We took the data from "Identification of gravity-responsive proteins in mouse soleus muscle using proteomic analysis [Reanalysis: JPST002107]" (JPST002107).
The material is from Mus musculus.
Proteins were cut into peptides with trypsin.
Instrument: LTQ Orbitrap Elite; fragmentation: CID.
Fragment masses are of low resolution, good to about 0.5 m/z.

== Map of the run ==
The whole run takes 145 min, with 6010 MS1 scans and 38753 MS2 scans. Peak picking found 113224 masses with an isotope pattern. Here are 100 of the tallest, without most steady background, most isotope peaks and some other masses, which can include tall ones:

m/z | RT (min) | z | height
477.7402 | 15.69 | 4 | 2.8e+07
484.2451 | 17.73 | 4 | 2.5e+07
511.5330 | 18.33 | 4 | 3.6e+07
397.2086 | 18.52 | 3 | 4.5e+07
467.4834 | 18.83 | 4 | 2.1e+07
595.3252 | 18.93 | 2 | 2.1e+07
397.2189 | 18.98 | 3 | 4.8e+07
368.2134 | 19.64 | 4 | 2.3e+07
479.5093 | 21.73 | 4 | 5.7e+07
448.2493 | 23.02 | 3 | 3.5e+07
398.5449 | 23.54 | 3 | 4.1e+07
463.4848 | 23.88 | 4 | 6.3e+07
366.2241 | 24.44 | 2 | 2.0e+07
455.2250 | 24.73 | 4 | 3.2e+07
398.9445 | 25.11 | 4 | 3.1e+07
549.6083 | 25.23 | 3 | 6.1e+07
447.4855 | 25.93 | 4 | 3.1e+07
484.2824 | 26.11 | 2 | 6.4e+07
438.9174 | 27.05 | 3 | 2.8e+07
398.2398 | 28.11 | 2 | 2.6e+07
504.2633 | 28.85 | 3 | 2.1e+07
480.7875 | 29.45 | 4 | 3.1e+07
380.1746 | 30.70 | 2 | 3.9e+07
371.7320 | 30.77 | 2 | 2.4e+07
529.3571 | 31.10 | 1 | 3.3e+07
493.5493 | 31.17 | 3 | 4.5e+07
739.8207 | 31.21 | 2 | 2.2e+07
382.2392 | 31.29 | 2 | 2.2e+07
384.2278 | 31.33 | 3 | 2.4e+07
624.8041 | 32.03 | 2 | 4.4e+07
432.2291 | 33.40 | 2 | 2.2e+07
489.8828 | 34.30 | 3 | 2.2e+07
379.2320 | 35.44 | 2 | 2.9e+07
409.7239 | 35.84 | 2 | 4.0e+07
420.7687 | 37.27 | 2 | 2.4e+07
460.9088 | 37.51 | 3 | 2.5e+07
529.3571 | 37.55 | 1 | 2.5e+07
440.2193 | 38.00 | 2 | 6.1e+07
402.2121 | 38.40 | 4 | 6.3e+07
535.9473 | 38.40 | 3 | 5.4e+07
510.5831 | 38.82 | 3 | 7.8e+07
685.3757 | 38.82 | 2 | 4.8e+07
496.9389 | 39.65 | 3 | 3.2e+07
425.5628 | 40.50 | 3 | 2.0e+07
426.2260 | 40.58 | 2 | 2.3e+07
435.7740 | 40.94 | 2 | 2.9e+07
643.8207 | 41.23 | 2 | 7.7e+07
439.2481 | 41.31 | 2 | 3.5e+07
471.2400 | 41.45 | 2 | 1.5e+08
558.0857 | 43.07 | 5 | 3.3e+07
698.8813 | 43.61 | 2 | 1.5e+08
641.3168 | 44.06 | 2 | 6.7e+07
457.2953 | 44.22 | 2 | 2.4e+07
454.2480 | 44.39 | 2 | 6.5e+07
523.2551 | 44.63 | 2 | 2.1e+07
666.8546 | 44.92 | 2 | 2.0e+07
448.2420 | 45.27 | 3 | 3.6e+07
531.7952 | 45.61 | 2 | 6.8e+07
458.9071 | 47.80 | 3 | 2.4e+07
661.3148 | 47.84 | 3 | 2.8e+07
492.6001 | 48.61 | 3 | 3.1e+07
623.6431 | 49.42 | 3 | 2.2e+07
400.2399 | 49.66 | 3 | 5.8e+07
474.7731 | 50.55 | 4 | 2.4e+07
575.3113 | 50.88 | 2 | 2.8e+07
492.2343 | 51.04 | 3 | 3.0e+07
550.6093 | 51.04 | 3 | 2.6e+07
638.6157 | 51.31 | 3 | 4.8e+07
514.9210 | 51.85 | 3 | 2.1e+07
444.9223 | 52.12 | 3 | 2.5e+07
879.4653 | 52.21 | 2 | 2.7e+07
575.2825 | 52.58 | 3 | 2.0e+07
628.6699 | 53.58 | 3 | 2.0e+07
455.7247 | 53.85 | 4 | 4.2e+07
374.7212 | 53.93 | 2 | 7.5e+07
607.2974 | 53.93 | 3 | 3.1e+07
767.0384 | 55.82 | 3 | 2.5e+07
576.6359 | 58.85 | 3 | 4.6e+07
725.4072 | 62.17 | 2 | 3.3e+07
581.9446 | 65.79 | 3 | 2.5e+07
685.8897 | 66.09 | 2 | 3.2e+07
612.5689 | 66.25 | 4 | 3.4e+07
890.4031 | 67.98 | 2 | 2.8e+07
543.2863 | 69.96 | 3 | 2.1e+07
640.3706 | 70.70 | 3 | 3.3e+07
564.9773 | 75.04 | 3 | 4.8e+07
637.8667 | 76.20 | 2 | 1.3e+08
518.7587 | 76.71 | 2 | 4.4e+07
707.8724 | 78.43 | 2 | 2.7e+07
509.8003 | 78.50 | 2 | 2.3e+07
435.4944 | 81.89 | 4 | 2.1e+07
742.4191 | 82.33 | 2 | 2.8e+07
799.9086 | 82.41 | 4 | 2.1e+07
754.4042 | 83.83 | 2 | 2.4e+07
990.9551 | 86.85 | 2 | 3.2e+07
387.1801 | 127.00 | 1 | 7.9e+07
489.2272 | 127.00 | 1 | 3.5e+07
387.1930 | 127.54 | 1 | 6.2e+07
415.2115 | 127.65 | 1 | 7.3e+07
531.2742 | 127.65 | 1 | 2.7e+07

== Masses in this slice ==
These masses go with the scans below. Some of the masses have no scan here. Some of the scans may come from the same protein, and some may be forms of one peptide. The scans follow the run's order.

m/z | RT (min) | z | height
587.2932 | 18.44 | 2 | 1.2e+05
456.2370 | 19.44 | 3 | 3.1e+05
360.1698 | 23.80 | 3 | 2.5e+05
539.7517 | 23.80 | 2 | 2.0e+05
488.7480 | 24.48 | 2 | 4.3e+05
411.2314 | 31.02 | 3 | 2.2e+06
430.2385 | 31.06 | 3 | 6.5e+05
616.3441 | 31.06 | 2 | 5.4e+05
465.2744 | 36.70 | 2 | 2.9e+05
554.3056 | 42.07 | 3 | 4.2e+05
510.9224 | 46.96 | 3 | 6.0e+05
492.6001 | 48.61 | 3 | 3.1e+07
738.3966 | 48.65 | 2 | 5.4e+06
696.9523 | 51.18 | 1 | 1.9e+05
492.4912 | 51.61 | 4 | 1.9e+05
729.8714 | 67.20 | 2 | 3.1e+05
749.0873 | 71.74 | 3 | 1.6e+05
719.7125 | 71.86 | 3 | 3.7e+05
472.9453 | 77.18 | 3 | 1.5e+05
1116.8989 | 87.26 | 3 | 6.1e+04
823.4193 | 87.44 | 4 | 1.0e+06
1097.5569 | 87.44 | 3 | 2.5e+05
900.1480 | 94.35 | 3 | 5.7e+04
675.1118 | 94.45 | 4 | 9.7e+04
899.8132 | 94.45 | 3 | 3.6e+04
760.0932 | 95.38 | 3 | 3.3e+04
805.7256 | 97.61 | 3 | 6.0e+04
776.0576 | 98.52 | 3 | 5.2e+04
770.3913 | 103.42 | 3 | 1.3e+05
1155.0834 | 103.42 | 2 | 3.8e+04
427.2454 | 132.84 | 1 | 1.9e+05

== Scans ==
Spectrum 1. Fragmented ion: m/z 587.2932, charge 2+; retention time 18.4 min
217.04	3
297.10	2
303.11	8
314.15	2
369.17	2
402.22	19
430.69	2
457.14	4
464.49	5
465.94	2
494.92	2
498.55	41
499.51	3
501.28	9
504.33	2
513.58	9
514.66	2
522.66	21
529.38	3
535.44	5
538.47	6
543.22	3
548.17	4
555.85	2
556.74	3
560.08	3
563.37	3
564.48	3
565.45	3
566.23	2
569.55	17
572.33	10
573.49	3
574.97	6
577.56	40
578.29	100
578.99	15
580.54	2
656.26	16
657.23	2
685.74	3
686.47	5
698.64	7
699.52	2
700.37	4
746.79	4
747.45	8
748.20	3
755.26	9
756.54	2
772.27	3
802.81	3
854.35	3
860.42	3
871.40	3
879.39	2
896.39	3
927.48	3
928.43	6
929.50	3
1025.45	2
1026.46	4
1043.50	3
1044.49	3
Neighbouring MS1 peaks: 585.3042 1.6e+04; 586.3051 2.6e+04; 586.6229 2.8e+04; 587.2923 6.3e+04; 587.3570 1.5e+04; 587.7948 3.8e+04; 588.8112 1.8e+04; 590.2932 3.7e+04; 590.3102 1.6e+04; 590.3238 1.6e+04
Leading candidate: QGQC(+57.02)QAVVQR (prob. 99%)
Identified fragments: 297.10 -> b3-NH3, 303.11 -> y2, 314.15 -> b3, 402.22 -> y3, 457.14 -> b4-NH3, 501.28 -> y4, 572.33 -> y5, 573.49 -> y5 13C, 578.29 -> precursor-H2O²⁺, 656.26 -> b6-NH3, 657.23 -> b6-NH3 13C, 700.37 -> y6, 755.26 -> b7-NH3, 772.27 -> b7, 854.35 -> b8-NH3, 860.42 -> y7, 871.40 -> b8

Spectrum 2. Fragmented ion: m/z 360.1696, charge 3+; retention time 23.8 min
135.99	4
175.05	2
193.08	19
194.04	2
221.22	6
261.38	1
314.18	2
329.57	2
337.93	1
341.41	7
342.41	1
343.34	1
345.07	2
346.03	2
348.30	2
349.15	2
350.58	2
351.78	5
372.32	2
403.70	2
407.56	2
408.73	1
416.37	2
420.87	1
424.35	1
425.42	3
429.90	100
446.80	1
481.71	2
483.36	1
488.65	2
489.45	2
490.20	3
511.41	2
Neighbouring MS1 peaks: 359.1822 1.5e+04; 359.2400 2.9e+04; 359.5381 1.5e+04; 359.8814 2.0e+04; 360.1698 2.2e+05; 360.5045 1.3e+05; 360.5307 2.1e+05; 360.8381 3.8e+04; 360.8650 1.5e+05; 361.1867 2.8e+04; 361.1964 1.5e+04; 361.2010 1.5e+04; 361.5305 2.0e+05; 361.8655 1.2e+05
Leading candidate: GYDRYYNK (prob. 99%)
Identified fragments: 135.99 -> imm. Y, 193.08 -> a2, 221.22 -> b2, 341.41 -> y7³⁺, 372.32 -> y5²⁺, 429.90 -> y6²⁺, 511.41 -> y7²⁺

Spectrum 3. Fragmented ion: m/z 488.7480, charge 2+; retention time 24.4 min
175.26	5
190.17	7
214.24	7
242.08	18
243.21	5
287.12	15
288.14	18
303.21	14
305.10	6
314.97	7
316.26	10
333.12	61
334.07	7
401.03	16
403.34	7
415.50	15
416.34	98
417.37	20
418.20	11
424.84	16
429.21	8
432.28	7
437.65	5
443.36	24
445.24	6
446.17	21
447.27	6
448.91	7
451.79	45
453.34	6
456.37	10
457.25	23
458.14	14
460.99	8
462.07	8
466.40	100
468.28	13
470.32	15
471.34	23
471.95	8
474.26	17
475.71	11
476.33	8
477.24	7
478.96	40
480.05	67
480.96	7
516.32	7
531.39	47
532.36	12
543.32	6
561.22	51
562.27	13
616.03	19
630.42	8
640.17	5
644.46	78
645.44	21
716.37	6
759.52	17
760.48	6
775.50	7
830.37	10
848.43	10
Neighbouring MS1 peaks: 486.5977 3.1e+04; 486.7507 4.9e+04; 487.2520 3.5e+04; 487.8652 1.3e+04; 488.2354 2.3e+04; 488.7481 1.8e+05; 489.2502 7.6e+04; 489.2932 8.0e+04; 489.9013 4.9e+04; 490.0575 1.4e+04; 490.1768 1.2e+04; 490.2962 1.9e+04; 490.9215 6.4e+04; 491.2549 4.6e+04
Leading candidate: (+57.02)-C(+57.02)DIDIRK (prob. 85%); alternatively C(+57.02)D(+57.02)IDIRK (prob. 5%)
The peaks do not settle the modification site.
Identified fragments (top candidate): 190.17 -> a1, 303.21 -> y2, 305.10 -> a2, 333.12 -> b2, 416.34 -> y3, 417.37 -> y3 13C, 429.21 -> b3-NH3, 446.17 -> b3, 447.27 -> b3 13C, 480.05 -> precursor-H2O²⁺, 531.39 -> y4, 532.36 -> y4 13C, 543.32 -> b4-H2O, 561.22 -> b4, 562.27 -> b4 13C, 644.46 -> y5, 645.44 -> y5 13C, 759.52 -> y6, 760.48 -> y6 13C, 830.37 -> b6

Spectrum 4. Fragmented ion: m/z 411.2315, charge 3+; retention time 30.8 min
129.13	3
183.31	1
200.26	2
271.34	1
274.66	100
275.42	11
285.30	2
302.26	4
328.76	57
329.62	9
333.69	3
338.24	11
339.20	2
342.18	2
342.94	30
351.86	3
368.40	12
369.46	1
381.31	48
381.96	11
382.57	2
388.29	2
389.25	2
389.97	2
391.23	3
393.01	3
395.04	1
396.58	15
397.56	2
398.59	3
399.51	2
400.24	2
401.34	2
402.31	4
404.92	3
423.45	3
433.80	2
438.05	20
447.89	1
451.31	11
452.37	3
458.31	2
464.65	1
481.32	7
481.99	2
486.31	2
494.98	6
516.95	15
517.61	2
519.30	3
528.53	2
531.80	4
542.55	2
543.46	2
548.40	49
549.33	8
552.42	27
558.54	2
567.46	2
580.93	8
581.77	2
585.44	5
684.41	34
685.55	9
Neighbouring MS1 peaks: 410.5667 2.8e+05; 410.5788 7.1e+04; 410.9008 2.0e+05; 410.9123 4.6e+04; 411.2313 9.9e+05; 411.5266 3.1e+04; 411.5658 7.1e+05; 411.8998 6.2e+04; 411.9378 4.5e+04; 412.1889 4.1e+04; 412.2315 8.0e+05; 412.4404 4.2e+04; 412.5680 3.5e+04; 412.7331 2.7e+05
Leading candidate: AGAAEKGVPLYR (prob. 99%)
Identified fragments: 129.13 -> b2, 200.26 -> b3, 274.66 -> y4²⁺, 338.24 -> y2, 342.94 -> b8²⁺, 391.23 -> b9²⁺, 400.24 -> b5, 451.31 -> y3, 452.37 -> y3 13C, 481.32 -> y8²⁺, 516.95 -> y9²⁺, 548.40 -> y4, 549.33 -> y4 13C, 552.42 -> y10²⁺, 580.93 -> y11²⁺, 585.44 -> b7, 684.41 -> b8, 685.55 -> b8 13C

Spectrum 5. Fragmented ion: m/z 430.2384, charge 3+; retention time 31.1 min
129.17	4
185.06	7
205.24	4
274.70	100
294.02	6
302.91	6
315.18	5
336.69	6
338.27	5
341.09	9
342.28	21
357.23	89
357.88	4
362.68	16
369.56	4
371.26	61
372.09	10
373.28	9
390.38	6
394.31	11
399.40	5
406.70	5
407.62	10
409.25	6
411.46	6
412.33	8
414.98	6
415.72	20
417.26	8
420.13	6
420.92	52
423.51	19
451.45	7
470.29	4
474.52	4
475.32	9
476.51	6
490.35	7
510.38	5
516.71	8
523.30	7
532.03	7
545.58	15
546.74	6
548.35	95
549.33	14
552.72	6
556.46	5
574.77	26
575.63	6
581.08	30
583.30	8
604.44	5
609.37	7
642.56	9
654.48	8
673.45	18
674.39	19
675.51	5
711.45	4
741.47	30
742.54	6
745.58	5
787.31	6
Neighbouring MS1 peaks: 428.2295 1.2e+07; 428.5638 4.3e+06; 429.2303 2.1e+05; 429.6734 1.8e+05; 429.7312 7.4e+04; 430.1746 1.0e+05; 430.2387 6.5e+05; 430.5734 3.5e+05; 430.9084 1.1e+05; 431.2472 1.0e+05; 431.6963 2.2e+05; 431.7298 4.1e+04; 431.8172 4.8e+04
Leading candidate: AGAAEK(+57.02)GVPLYR (prob. 40%); alternatively AGAAE(+57.02)KGVPLYR (prob. 10%); alternatively none of these (prob. 50%)
The peaks do not settle the modification site.
Identified fragments (top candidate): 129.17 -> b2, 274.70 -> y4²⁺, 338.27 -> y2, 371.26 -> b8²⁺, 451.45 -> y3, 545.58 -> y9²⁺, 548.35 -> y4, 549.33 -> y4 13C, 581.08 -> y10²⁺, 609.37 -> y11²⁺, 642.56 -> b7, 741.47 -> b8, 742.54 -> b8 13C

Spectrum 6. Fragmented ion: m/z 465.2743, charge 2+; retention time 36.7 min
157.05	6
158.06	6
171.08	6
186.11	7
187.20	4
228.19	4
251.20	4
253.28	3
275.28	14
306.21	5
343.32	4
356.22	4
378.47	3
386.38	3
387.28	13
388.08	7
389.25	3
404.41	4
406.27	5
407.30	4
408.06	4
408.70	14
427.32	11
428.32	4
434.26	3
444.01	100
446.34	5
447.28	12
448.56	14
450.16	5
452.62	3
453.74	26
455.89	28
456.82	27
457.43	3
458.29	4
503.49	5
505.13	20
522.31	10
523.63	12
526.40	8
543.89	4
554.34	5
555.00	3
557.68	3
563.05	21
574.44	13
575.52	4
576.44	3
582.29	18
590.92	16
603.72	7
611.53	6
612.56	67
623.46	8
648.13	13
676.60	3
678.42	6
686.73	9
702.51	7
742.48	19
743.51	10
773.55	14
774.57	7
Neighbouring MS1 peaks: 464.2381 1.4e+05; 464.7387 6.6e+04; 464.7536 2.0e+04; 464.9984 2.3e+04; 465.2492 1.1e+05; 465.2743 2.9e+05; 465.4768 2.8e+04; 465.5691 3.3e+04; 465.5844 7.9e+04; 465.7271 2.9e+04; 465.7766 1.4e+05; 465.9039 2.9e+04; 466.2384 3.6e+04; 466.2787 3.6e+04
Leading candidate: (+43.01)-IAQAVEKK (prob. 90%)
Identified fragments: 228.19 -> b2, 275.28 -> y2, 356.22 -> b3, 386.38 -> y3-H2O, 387.28 -> y3-NH3 or y7²⁺, 404.41 -> y3, 427.32 -> b4, 428.32 -> b4 13C, 503.49 -> y4, 526.40 -> b5, 574.44 -> y5, 575.52 -> y5 13C, 702.51 -> y6, 773.55 -> y7, 774.57 -> y7 13C

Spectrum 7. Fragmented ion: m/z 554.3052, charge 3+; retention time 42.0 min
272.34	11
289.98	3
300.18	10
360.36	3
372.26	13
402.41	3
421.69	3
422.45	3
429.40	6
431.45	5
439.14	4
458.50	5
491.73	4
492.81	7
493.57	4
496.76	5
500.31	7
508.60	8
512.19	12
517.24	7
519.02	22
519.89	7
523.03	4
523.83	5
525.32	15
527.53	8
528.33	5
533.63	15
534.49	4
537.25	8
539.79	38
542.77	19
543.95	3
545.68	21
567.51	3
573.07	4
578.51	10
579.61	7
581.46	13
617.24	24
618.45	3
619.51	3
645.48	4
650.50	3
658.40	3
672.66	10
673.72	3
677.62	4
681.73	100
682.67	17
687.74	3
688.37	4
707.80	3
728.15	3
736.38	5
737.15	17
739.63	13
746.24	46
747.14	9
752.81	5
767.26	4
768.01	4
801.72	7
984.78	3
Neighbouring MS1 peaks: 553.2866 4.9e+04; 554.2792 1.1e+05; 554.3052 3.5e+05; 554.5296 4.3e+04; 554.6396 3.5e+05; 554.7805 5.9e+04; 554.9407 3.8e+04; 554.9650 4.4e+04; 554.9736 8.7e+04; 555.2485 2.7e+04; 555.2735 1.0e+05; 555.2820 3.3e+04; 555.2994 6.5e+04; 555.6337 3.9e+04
Leading candidate: (+57.02)-IEEALGDKAVFAGRK (prob. 85%); alternatively none of these (prob. 15%)
Identified fragments: 300.18 -> b2, 360.36 -> y3, 492.81 -> b9²⁺, 500.31 -> b4, 533.63 -> b10-H2O²⁺ or b10-NH3²⁺, 542.77 -> b10²⁺, 578.51 -> y5, 581.46 -> y11²⁺, 617.24 -> y12²⁺, 681.73 -> y13²⁺, 746.24 -> y14²⁺

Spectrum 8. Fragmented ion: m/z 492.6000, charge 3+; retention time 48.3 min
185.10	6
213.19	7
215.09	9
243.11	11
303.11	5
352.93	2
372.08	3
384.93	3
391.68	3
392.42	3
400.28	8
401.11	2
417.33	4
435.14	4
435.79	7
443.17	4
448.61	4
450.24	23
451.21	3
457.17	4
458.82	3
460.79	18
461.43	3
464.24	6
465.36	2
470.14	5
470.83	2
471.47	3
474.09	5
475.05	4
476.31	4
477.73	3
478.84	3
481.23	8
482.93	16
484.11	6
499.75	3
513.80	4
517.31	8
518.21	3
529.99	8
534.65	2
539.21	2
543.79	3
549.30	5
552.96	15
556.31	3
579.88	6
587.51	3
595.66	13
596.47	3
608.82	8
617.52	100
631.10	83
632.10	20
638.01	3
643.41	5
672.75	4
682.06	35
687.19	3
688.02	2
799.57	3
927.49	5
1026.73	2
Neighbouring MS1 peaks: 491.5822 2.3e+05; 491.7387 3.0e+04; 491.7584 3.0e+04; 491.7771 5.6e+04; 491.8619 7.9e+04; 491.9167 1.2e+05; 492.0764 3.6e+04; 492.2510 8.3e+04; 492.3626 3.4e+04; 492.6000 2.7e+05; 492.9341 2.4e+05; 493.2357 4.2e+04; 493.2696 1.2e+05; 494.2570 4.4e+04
Leading candidate: IEEALGDKAVFAGR (prob. 99%)
Identified fragments: 215.09 -> a2 or y2-NH3, 243.11 -> b2, 303.11 -> y3, 372.08 -> b3, 443.17 -> b4, 450.24 -> y4, 451.21 -> y4 13C, 460.79 -> y9²⁺, 464.24 -> b9²⁺, 513.80 -> b10²⁺, 517.31 -> y10²⁺, 549.30 -> y5, 552.96 -> y11²⁺, 556.31 -> b5, 587.51 -> b11²⁺, 617.52 -> y12²⁺, 682.06 -> y13²⁺, 927.49 -> b9, 1026.73 -> b10

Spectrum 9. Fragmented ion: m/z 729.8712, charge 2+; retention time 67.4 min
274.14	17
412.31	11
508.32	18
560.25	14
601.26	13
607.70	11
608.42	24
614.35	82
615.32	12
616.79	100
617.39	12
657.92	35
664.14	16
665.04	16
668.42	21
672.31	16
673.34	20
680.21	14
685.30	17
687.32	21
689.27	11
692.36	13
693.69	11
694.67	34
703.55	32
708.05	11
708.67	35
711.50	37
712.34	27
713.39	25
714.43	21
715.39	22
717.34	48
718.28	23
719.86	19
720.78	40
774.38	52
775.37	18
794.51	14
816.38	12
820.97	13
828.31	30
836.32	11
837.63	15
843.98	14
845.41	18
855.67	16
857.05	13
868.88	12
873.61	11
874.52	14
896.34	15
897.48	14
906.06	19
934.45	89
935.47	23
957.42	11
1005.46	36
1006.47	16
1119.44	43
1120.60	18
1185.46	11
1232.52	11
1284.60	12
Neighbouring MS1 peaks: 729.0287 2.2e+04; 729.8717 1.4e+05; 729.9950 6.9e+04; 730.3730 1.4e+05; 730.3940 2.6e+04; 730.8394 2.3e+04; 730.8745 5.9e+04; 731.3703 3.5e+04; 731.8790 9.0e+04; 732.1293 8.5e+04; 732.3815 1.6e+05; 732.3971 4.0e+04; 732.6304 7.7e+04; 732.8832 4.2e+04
Leading candidate: ILLNAC(+57.02)C(+57.02)PGWVR (prob. 99%)
Identified fragments: 274.14 -> y2, 508.32 -> b5-NH3, 560.25 -> y9²⁺, 614.35 -> y5, 615.32 -> y5 13C, 616.79 -> y10²⁺, 668.42 -> b6-NH3, 673.34 -> y11²⁺, 685.30 -> b6, 720.78 -> precursor-H2O²⁺, 774.38 -> y6, 775.37 -> y6 13C, 845.41 -> b7, 934.45 -> y7, 935.47 -> y7 13C, 1005.46 -> y8, 1006.47 -> y8 13C, 1119.44 -> y9, 1120.60 -> y9 13C, 1185.46 -> b10, 1232.52 -> y10, 1284.60 -> b11

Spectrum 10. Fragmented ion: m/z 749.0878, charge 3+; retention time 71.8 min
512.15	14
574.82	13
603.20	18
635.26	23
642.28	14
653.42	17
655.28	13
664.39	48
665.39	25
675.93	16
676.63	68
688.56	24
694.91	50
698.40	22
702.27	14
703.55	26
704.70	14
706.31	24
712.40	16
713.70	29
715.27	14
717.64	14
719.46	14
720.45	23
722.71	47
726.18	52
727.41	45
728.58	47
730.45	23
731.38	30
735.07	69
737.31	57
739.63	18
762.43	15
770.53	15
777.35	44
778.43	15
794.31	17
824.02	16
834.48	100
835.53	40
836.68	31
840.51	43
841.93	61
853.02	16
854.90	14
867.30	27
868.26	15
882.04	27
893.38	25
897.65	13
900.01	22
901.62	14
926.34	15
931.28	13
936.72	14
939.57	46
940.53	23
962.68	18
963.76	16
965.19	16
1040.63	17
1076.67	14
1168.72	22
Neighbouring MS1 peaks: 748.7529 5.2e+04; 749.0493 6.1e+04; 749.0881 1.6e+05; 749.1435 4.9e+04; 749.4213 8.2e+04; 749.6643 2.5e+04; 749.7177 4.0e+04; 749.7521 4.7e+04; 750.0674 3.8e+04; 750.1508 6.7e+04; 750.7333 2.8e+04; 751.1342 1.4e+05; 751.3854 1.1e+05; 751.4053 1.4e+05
Leading candidate: (+43.01)-SSSRPVALVTGANKGIGFAITR (prob. 65%); alternatively none of these (prob. 35%)
Identified fragments: 603.20 -> y12²⁺, 653.42 -> y13²⁺, 664.39 -> y6, 665.39 -> y6 13C, 728.58 -> b7, 735.07 -> b15²⁺, 777.35 -> y7, 778.43 -> y7 13C, 834.48 -> y8, 835.53 -> y8 13C, 893.38 -> y18²⁺ or b18²⁺, 962.68 -> y9, 1076.67 -> y10

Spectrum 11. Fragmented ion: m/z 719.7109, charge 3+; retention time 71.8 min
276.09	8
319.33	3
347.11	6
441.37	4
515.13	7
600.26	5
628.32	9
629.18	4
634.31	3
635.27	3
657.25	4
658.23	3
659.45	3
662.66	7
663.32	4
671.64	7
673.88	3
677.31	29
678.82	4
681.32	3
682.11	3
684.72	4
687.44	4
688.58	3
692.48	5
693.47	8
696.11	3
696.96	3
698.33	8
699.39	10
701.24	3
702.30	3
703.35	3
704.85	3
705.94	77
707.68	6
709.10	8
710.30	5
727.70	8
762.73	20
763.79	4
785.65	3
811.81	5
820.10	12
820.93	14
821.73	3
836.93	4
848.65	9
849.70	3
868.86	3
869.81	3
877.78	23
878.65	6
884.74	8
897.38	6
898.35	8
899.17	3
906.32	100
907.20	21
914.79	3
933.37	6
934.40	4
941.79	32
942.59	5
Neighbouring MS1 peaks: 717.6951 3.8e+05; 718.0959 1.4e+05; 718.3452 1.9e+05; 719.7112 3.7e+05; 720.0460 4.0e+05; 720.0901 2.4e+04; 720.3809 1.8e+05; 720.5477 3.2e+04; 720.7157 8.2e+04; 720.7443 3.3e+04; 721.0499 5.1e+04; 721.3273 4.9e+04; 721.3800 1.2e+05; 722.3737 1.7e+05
Leading candidate: AGFAGDDAPR(+0.98)AVFPSIVGRPR (prob. 55%); alternatively none of these (prob. 45%)
Identified fragments: 276.09 -> b3, 347.11 -> b4, 628.32 -> y18³⁺, 634.31 -> b7, 677.31 -> y19³⁺ or a8, 762.73 -> y14²⁺, 820.10 -> y15²⁺, 877.78 -> y16²⁺, 906.32 -> y17²⁺, 941.79 -> y18²⁺

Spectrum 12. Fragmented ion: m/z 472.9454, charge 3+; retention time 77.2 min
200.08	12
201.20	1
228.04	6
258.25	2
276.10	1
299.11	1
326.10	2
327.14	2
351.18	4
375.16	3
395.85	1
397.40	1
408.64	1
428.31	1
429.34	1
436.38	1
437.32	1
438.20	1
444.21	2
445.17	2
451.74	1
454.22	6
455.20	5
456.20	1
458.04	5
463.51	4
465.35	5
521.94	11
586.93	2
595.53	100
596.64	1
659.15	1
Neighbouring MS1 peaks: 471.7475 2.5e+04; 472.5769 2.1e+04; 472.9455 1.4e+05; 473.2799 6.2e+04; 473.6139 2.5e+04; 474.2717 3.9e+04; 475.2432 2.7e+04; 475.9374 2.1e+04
Leading candidate: (+57.02)-GLFIIDDKGILR (prob. 65%); alternatively none of these (prob. 35%)
Identified fragments: 200.08 -> a2, 228.04 -> b2, 351.18 -> y6²⁺, 375.16 -> b3, 458.04 -> y4, 465.35 -> y8²⁺, 521.94 -> y9²⁺, 595.53 -> y10²⁺

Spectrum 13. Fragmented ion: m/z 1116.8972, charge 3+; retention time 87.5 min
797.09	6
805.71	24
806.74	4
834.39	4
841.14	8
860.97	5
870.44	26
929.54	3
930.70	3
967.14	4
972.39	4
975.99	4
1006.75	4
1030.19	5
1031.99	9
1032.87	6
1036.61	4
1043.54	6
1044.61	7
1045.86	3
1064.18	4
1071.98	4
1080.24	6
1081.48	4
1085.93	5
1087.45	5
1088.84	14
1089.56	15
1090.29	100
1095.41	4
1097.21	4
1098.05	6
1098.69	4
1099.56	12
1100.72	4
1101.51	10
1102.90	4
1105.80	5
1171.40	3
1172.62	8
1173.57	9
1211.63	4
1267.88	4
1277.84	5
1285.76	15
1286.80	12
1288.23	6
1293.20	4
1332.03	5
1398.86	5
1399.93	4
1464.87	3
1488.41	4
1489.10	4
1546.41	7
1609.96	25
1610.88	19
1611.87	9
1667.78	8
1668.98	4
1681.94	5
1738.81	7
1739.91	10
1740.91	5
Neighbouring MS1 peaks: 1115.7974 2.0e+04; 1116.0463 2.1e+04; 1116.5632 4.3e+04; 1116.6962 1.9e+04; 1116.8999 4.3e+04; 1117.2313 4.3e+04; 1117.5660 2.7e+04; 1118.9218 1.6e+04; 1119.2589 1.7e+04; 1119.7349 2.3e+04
Leading candidate: AK(+58.01)YGKDATNVGDEGGFAPNILENNEALELLK (prob. 25%); alternatively AKYGK(+58.01)DATNVGDEGGFAPNILENNEALELLK (prob. 10%); alternatively none of these (prob. 65%)
The peaks do not settle the modification site.
Identified fragments (top candidate): 805.71 -> y14²⁺, 841.14 -> y15²⁺, 870.44 -> b17²⁺, 929.54 -> y8, 975.99 -> b19²⁺, 1043.54 -> y9, 1088.84 -> b21²⁺ or b10-H2O, 1172.62 -> y10, 1285.76 -> y11, 1286.80 -> y11 13C, 1398.86 -> y12, 1399.93 -> y12 13C, 1546.41 -> y29²⁺, 1609.96 -> y14, 1610.88 -> y14 13C, 1739.91 -> b17, 1740.91 -> b17 13C

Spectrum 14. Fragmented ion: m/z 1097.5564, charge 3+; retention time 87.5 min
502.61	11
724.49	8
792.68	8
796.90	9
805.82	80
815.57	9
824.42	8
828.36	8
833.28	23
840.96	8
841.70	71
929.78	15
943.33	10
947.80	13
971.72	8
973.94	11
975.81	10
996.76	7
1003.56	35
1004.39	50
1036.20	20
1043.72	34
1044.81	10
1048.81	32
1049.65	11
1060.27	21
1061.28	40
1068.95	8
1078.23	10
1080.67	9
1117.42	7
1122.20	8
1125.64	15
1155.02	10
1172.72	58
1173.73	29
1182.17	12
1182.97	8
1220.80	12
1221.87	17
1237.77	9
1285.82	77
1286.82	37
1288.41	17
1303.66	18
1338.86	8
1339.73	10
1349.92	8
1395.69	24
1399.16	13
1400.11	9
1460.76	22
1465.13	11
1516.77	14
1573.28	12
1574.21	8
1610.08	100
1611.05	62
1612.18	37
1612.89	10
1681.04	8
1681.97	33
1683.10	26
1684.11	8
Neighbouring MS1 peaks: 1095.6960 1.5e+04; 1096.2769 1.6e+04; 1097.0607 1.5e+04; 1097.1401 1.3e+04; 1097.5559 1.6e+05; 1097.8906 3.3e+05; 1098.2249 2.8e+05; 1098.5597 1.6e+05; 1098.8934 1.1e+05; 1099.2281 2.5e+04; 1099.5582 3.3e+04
Leading candidate: AKYGKDATNVGDEGGFAPNILENNEALELLK (prob. 99%)
Identified fragments: 502.61 -> y4, 805.82 -> y14²⁺ or b16²⁺, 815.57 -> y7, 929.78 -> y8, 943.33 -> y17²⁺, 971.72 -> y18²⁺, 973.94 -> b28³⁺, 1003.56 -> b20²⁺, 1036.20 -> y19²⁺, 1043.72 -> y9, 1044.81 -> y9 13C, 1048.81 -> b10, 1049.65 -> b10 13C, 1060.27 -> b21²⁺, 1122.20 -> y21²⁺, 1172.72 -> y10, 1173.73 -> y10 13C, 1220.80 -> b12, 1285.82 -> y11, 1286.82 -> y11 13C, 1338.86 -> b26²⁺, 1349.92 -> b13, 1465.13 -> y28²⁺, 1610.08 -> y14, 1611.05 -> y14 13C, 1681.04 -> y15, 1681.97 -> b17, 1683.10 -> b17 13C

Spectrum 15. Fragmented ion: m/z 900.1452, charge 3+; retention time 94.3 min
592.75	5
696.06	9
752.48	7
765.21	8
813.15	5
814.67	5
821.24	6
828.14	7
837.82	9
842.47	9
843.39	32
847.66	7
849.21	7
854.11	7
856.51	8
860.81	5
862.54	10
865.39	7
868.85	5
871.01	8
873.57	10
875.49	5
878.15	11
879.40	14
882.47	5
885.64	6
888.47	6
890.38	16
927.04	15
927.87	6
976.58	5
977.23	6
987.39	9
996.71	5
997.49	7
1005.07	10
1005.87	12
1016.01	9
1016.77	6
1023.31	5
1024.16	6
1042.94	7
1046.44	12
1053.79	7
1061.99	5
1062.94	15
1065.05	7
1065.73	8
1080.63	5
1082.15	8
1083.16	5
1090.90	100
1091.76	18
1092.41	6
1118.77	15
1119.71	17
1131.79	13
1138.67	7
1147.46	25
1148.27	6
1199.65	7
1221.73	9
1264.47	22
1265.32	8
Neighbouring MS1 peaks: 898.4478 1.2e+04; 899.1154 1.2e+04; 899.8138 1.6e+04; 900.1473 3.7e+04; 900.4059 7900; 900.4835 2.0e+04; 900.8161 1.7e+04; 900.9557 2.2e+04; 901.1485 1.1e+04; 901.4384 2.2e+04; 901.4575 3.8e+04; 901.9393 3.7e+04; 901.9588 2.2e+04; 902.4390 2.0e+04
Leading candidate: AVSFIGN(+0.98)GVVIHLPGLFEEAEKNEK (prob. 60%); alternatively AVSFIGNGVVIHLPGLFEEAEKNEK at M+1 (prob. 15%); alternatively none of these (prob. 25%)
A deamidated peptide is hard to tell from a heavier isotope of the unmodified one.
Identified fragments (top candidate): 696.06 -> y12²⁺, 752.48 -> y13²⁺, 843.39 -> y23³⁺, 1005.07 -> y18²⁺, 1062.94 -> y19²⁺, 1082.15 -> b21-H2O²⁺ or y20-H2O²⁺, 1090.90 -> y20²⁺ or b21²⁺, 1147.46 -> y21²⁺, 1264.47 -> y23²⁺

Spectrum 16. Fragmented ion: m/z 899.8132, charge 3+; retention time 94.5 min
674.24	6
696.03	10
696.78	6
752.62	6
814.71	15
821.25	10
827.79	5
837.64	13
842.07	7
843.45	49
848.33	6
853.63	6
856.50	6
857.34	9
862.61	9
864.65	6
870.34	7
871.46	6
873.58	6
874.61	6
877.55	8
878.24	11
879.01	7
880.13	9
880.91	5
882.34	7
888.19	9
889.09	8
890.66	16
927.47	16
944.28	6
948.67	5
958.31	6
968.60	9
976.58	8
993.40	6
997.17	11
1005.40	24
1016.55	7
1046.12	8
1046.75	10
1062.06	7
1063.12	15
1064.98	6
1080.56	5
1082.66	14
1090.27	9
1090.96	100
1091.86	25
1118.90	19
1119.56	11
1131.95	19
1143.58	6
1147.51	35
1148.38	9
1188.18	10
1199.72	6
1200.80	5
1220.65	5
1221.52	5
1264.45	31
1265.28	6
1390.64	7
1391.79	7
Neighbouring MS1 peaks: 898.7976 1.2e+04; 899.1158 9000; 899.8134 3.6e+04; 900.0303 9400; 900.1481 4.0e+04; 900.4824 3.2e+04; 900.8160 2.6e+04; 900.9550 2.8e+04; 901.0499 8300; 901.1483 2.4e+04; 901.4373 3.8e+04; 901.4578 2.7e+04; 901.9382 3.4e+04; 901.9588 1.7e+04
Leading candidate: AVSFIGNGVVIHLPGLFEEAEKNEK (prob. 99%)
Identified fragments: 696.03 -> y12²⁺, 752.62 -> y13²⁺, 821.25 -> y14²⁺, 843.45 -> y23³⁺, 877.55 -> y15²⁺, 927.47 -> b10-NH3 or y16²⁺, 1005.40 -> y18²⁺, 1062.06 -> y19²⁺, 1090.96 -> y20²⁺ or b21²⁺, 1147.51 -> y21²⁺, 1220.65 -> y22²⁺, 1264.45 -> y23²⁺, 1390.64 -> y12, 1391.79 -> y12 13C

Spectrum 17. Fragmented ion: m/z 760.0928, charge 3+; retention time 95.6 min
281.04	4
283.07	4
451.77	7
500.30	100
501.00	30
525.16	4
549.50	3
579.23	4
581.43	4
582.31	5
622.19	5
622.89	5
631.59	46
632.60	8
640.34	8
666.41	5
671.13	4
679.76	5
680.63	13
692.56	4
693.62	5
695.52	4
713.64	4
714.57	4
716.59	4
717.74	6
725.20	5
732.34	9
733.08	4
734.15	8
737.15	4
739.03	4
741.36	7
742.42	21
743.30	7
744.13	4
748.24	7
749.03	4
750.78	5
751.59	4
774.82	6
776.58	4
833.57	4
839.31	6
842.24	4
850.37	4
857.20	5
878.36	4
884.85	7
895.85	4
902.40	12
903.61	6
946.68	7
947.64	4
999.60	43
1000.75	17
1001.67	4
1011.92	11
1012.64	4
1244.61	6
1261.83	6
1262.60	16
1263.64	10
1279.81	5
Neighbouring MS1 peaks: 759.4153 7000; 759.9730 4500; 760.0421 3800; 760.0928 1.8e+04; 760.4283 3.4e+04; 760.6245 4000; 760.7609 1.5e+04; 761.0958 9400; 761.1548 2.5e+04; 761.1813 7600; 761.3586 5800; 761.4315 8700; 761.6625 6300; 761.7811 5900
Leading candidate: QKMTLESFSKVPPLIASFVR (prob. 99%)
Identified fragments: 500.30 -> y9²⁺, 579.23 -> y5, 640.34 -> b11²⁺, 692.56 -> y6, 902.40 -> y8, 999.60 -> y9, 1000.75 -> y9 13C, 1011.92 -> y18²⁺, 1262.60 -> b11-NH3, 1263.64 -> b11-NH3 13C, 1279.81 -> b11

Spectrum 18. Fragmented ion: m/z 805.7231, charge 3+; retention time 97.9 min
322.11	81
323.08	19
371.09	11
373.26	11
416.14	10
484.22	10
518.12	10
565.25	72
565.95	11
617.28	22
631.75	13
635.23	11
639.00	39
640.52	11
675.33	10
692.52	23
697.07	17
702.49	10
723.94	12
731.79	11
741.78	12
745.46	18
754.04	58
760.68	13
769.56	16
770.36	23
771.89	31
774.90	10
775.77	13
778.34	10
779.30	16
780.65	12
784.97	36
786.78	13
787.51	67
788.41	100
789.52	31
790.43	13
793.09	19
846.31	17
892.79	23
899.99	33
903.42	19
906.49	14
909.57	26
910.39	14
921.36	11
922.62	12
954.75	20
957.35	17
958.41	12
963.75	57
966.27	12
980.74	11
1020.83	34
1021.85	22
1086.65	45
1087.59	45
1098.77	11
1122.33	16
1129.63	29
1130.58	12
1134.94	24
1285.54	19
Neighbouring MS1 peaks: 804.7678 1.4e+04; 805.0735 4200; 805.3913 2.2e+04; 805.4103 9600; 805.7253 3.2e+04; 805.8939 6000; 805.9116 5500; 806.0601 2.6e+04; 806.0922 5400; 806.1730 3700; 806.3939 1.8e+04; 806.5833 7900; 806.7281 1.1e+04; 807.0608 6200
Leading candidate: DFLLGAYQTEFPEGPTEQLMK at M+1 (prob. 50%); alternatively DFLLGAYQ(+0.98)TEFPEGPTEQLMK (prob. 40%)
A deamidated peptide is hard to tell from a heavier isotope of the unmodified one.
Identified fragments (top candidate): 373.26 -> y3-H2O, 565.25 -> y10²⁺, 617.28 -> b6, 639.00 -> y11²⁺, 754.04 -> y13²⁺, 784.97 -> b14²⁺, 846.31 -> y7, 903.42 -> y8, 963.75 -> y17²⁺, 1129.63 -> y10, 1130.58 -> y10 13C, 1285.54 -> b11

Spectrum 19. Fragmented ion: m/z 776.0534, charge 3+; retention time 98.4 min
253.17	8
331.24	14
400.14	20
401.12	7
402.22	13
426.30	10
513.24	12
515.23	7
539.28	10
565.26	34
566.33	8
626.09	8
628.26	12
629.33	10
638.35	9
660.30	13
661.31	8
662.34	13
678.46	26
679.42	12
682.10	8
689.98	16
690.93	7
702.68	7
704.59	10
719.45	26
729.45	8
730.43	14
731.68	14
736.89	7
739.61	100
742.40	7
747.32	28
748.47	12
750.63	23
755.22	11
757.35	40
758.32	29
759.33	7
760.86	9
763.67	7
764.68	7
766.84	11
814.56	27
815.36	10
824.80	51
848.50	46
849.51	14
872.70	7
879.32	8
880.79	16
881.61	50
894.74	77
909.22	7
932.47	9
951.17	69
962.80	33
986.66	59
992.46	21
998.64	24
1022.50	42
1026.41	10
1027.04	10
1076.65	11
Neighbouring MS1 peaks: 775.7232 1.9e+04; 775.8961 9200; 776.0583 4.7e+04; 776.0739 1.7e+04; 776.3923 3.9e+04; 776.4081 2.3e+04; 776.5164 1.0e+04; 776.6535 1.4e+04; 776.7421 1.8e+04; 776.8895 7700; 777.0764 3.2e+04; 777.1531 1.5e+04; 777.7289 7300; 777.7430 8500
Leading candidate: QGQYSPM(+15.99)AIEEQ(+0.98)VAVIYAGVR (prob. 30%); alternatively QGQ(+0.98)YSPM(+15.99)AIEEQVAVIYAGVR (prob. 5%); alternatively none of these (prob. 65%)
The peaks do not settle the modification site.
Identified fragments (top candidate): 331.24 -> y3, 402.22 -> y4, 539.28 -> y10²⁺, 565.26 -> y5, 566.33 -> y5 13C, 678.46 -> y6, 679.42 -> y6 13C, 739.61 -> b13²⁺, 824.80 -> b15²⁺, 848.50 -> y8, 849.51 -> y8 13C, 879.32 -> b8, 881.61 -> b16²⁺, 962.80 -> b17²⁺, 992.46 -> b9, 1027.04 -> b19²⁺, 1076.65 -> y10

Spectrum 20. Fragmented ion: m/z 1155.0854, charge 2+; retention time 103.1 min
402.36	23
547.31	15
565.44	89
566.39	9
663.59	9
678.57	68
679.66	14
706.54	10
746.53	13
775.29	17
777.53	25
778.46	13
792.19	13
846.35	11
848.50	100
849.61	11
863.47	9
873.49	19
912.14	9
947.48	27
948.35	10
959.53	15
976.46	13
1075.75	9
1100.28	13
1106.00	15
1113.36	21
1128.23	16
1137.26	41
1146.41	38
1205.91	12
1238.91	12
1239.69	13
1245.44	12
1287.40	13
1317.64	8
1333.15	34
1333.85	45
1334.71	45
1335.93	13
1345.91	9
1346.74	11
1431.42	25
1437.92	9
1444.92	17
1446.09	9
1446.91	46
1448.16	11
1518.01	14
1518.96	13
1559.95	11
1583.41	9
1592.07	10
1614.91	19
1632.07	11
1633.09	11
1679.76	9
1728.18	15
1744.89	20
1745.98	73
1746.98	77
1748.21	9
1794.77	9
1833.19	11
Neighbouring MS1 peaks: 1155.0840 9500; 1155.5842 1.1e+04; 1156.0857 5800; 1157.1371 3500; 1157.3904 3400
Leading candidate: QGQYSPMAIEEQVAVIYAGVR (prob. 99%)
Identified fragments: 402.36 -> y4, 547.31 -> b5-NH3, 565.44 -> y5, 566.39 -> y5 13C, 678.57 -> y6, 679.66 -> y6 13C, 777.53 -> y7, 778.46 -> y7 13C, 846.35 -> b8-NH3, 848.50 -> y8, 849.61 -> y8 13C, 863.47 -> b8, 873.49 -> y16²⁺, 959.53 -> b9-NH3, 976.46 -> b9, 1075.75 -> y10, 1146.41 -> precursor-H2O²⁺, 1333.85 -> y12, 1334.71 -> y12 13C, 1446.91 -> y13, 1518.01 -> y14, 1518.96 -> y14 13C, 1614.91 -> b15-NH3, 1744.89 -> b16, 1745.98 -> y16, 1746.98 -> y16 13C

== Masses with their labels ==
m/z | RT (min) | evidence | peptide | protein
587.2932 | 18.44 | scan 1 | QGQC(+57.02)QAVVQR | Tcap
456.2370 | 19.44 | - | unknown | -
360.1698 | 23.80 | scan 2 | GYDRYYNK | Atp5mf
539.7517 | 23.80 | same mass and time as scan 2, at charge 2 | GYDRYYNK | Atp5mf
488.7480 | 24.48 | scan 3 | (+57.02)-C(+57.02)DIDIRK (site uncertain) | Acta1 (or a close relative)
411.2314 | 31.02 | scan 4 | AGAAEKGVPLYR | Eno3
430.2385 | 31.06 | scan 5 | AGAAEK(+57.02)GVPLYR (only a guess) | Eno3, if the peptide is right
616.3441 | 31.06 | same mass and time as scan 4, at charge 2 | AGAAEKGVPLYR | Eno3
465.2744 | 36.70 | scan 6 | (+43.01)-IAQAVEKK | Eno3
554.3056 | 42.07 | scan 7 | (+57.02)-IEEALGDKAVFAGRK | Eno3
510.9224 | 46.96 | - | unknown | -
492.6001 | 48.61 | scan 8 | IEEALGDKAVFAGR | Eno3
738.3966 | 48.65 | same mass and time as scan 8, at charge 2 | IEEALGDKAVFAGR | Eno3
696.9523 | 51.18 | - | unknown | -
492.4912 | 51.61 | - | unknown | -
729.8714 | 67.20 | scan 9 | ILLNAC(+57.02)C(+57.02)PGWVR | Cbr1
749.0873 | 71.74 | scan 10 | (+43.01)-SSSRPVALVTGANKGIGFAITR (uncertain) | Cbr1, if the peptide is right
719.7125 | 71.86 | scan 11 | AGFAGDDAPR(+0.98)AVFPSIVGRPR (uncertain) | Acta1 (or a close relative), if the peptide is right
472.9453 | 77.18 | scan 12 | (+57.02)-GLFIIDDKGILR (uncertain) | Prdx1, if the peptide is right
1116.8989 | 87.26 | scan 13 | AK(+58.01)YGKDATNVGDEGGFAPNILENNEALELLK (only a guess) | Eno3, if the peptide is right
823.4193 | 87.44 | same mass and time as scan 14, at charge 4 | AKYGKDATNVGDEGGFAPNILENNEALELLK | Eno3
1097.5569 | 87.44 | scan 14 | AKYGKDATNVGDEGGFAPNILENNEALELLK | Eno3
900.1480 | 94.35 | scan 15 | AVSFIGN(+0.98)GVVIHLPGLFEEAEKNEK (uncertain) | Adss1, if the peptide is right
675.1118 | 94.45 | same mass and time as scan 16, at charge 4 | AVSFIGNGVVIHLPGLFEEAEKNEK | Adss1
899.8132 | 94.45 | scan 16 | AVSFIGNGVVIHLPGLFEEAEKNEK | Adss1
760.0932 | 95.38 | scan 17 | QKMTLESFSKVPPLIASFVR | Gsto1
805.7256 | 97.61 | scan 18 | DFLLGAYQTEFPEGPTEQLMK at M+1 (uncertain) | Ephx2
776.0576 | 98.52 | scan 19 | QGQYSPM(+15.99)AIEEQ(+0.98)VAVIYAGVR (only a guess) | Atp5f1a, if the peptide is right
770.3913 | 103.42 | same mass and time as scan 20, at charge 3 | QGQYSPMAIEEQVAVIYAGVR | Atp5f1a
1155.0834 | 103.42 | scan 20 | QGQYSPMAIEEQVAVIYAGVR | Atp5f1a
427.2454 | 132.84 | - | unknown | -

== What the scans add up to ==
- Scans 4, 6, 7, 8 and 14: 5 peptides of Beta-enolase (Eno3, P21550). These scans cover residues 121-132, 198-228, 328-335 and 413-427 of its 434 residues. Scans 5 and 13 may belong here too.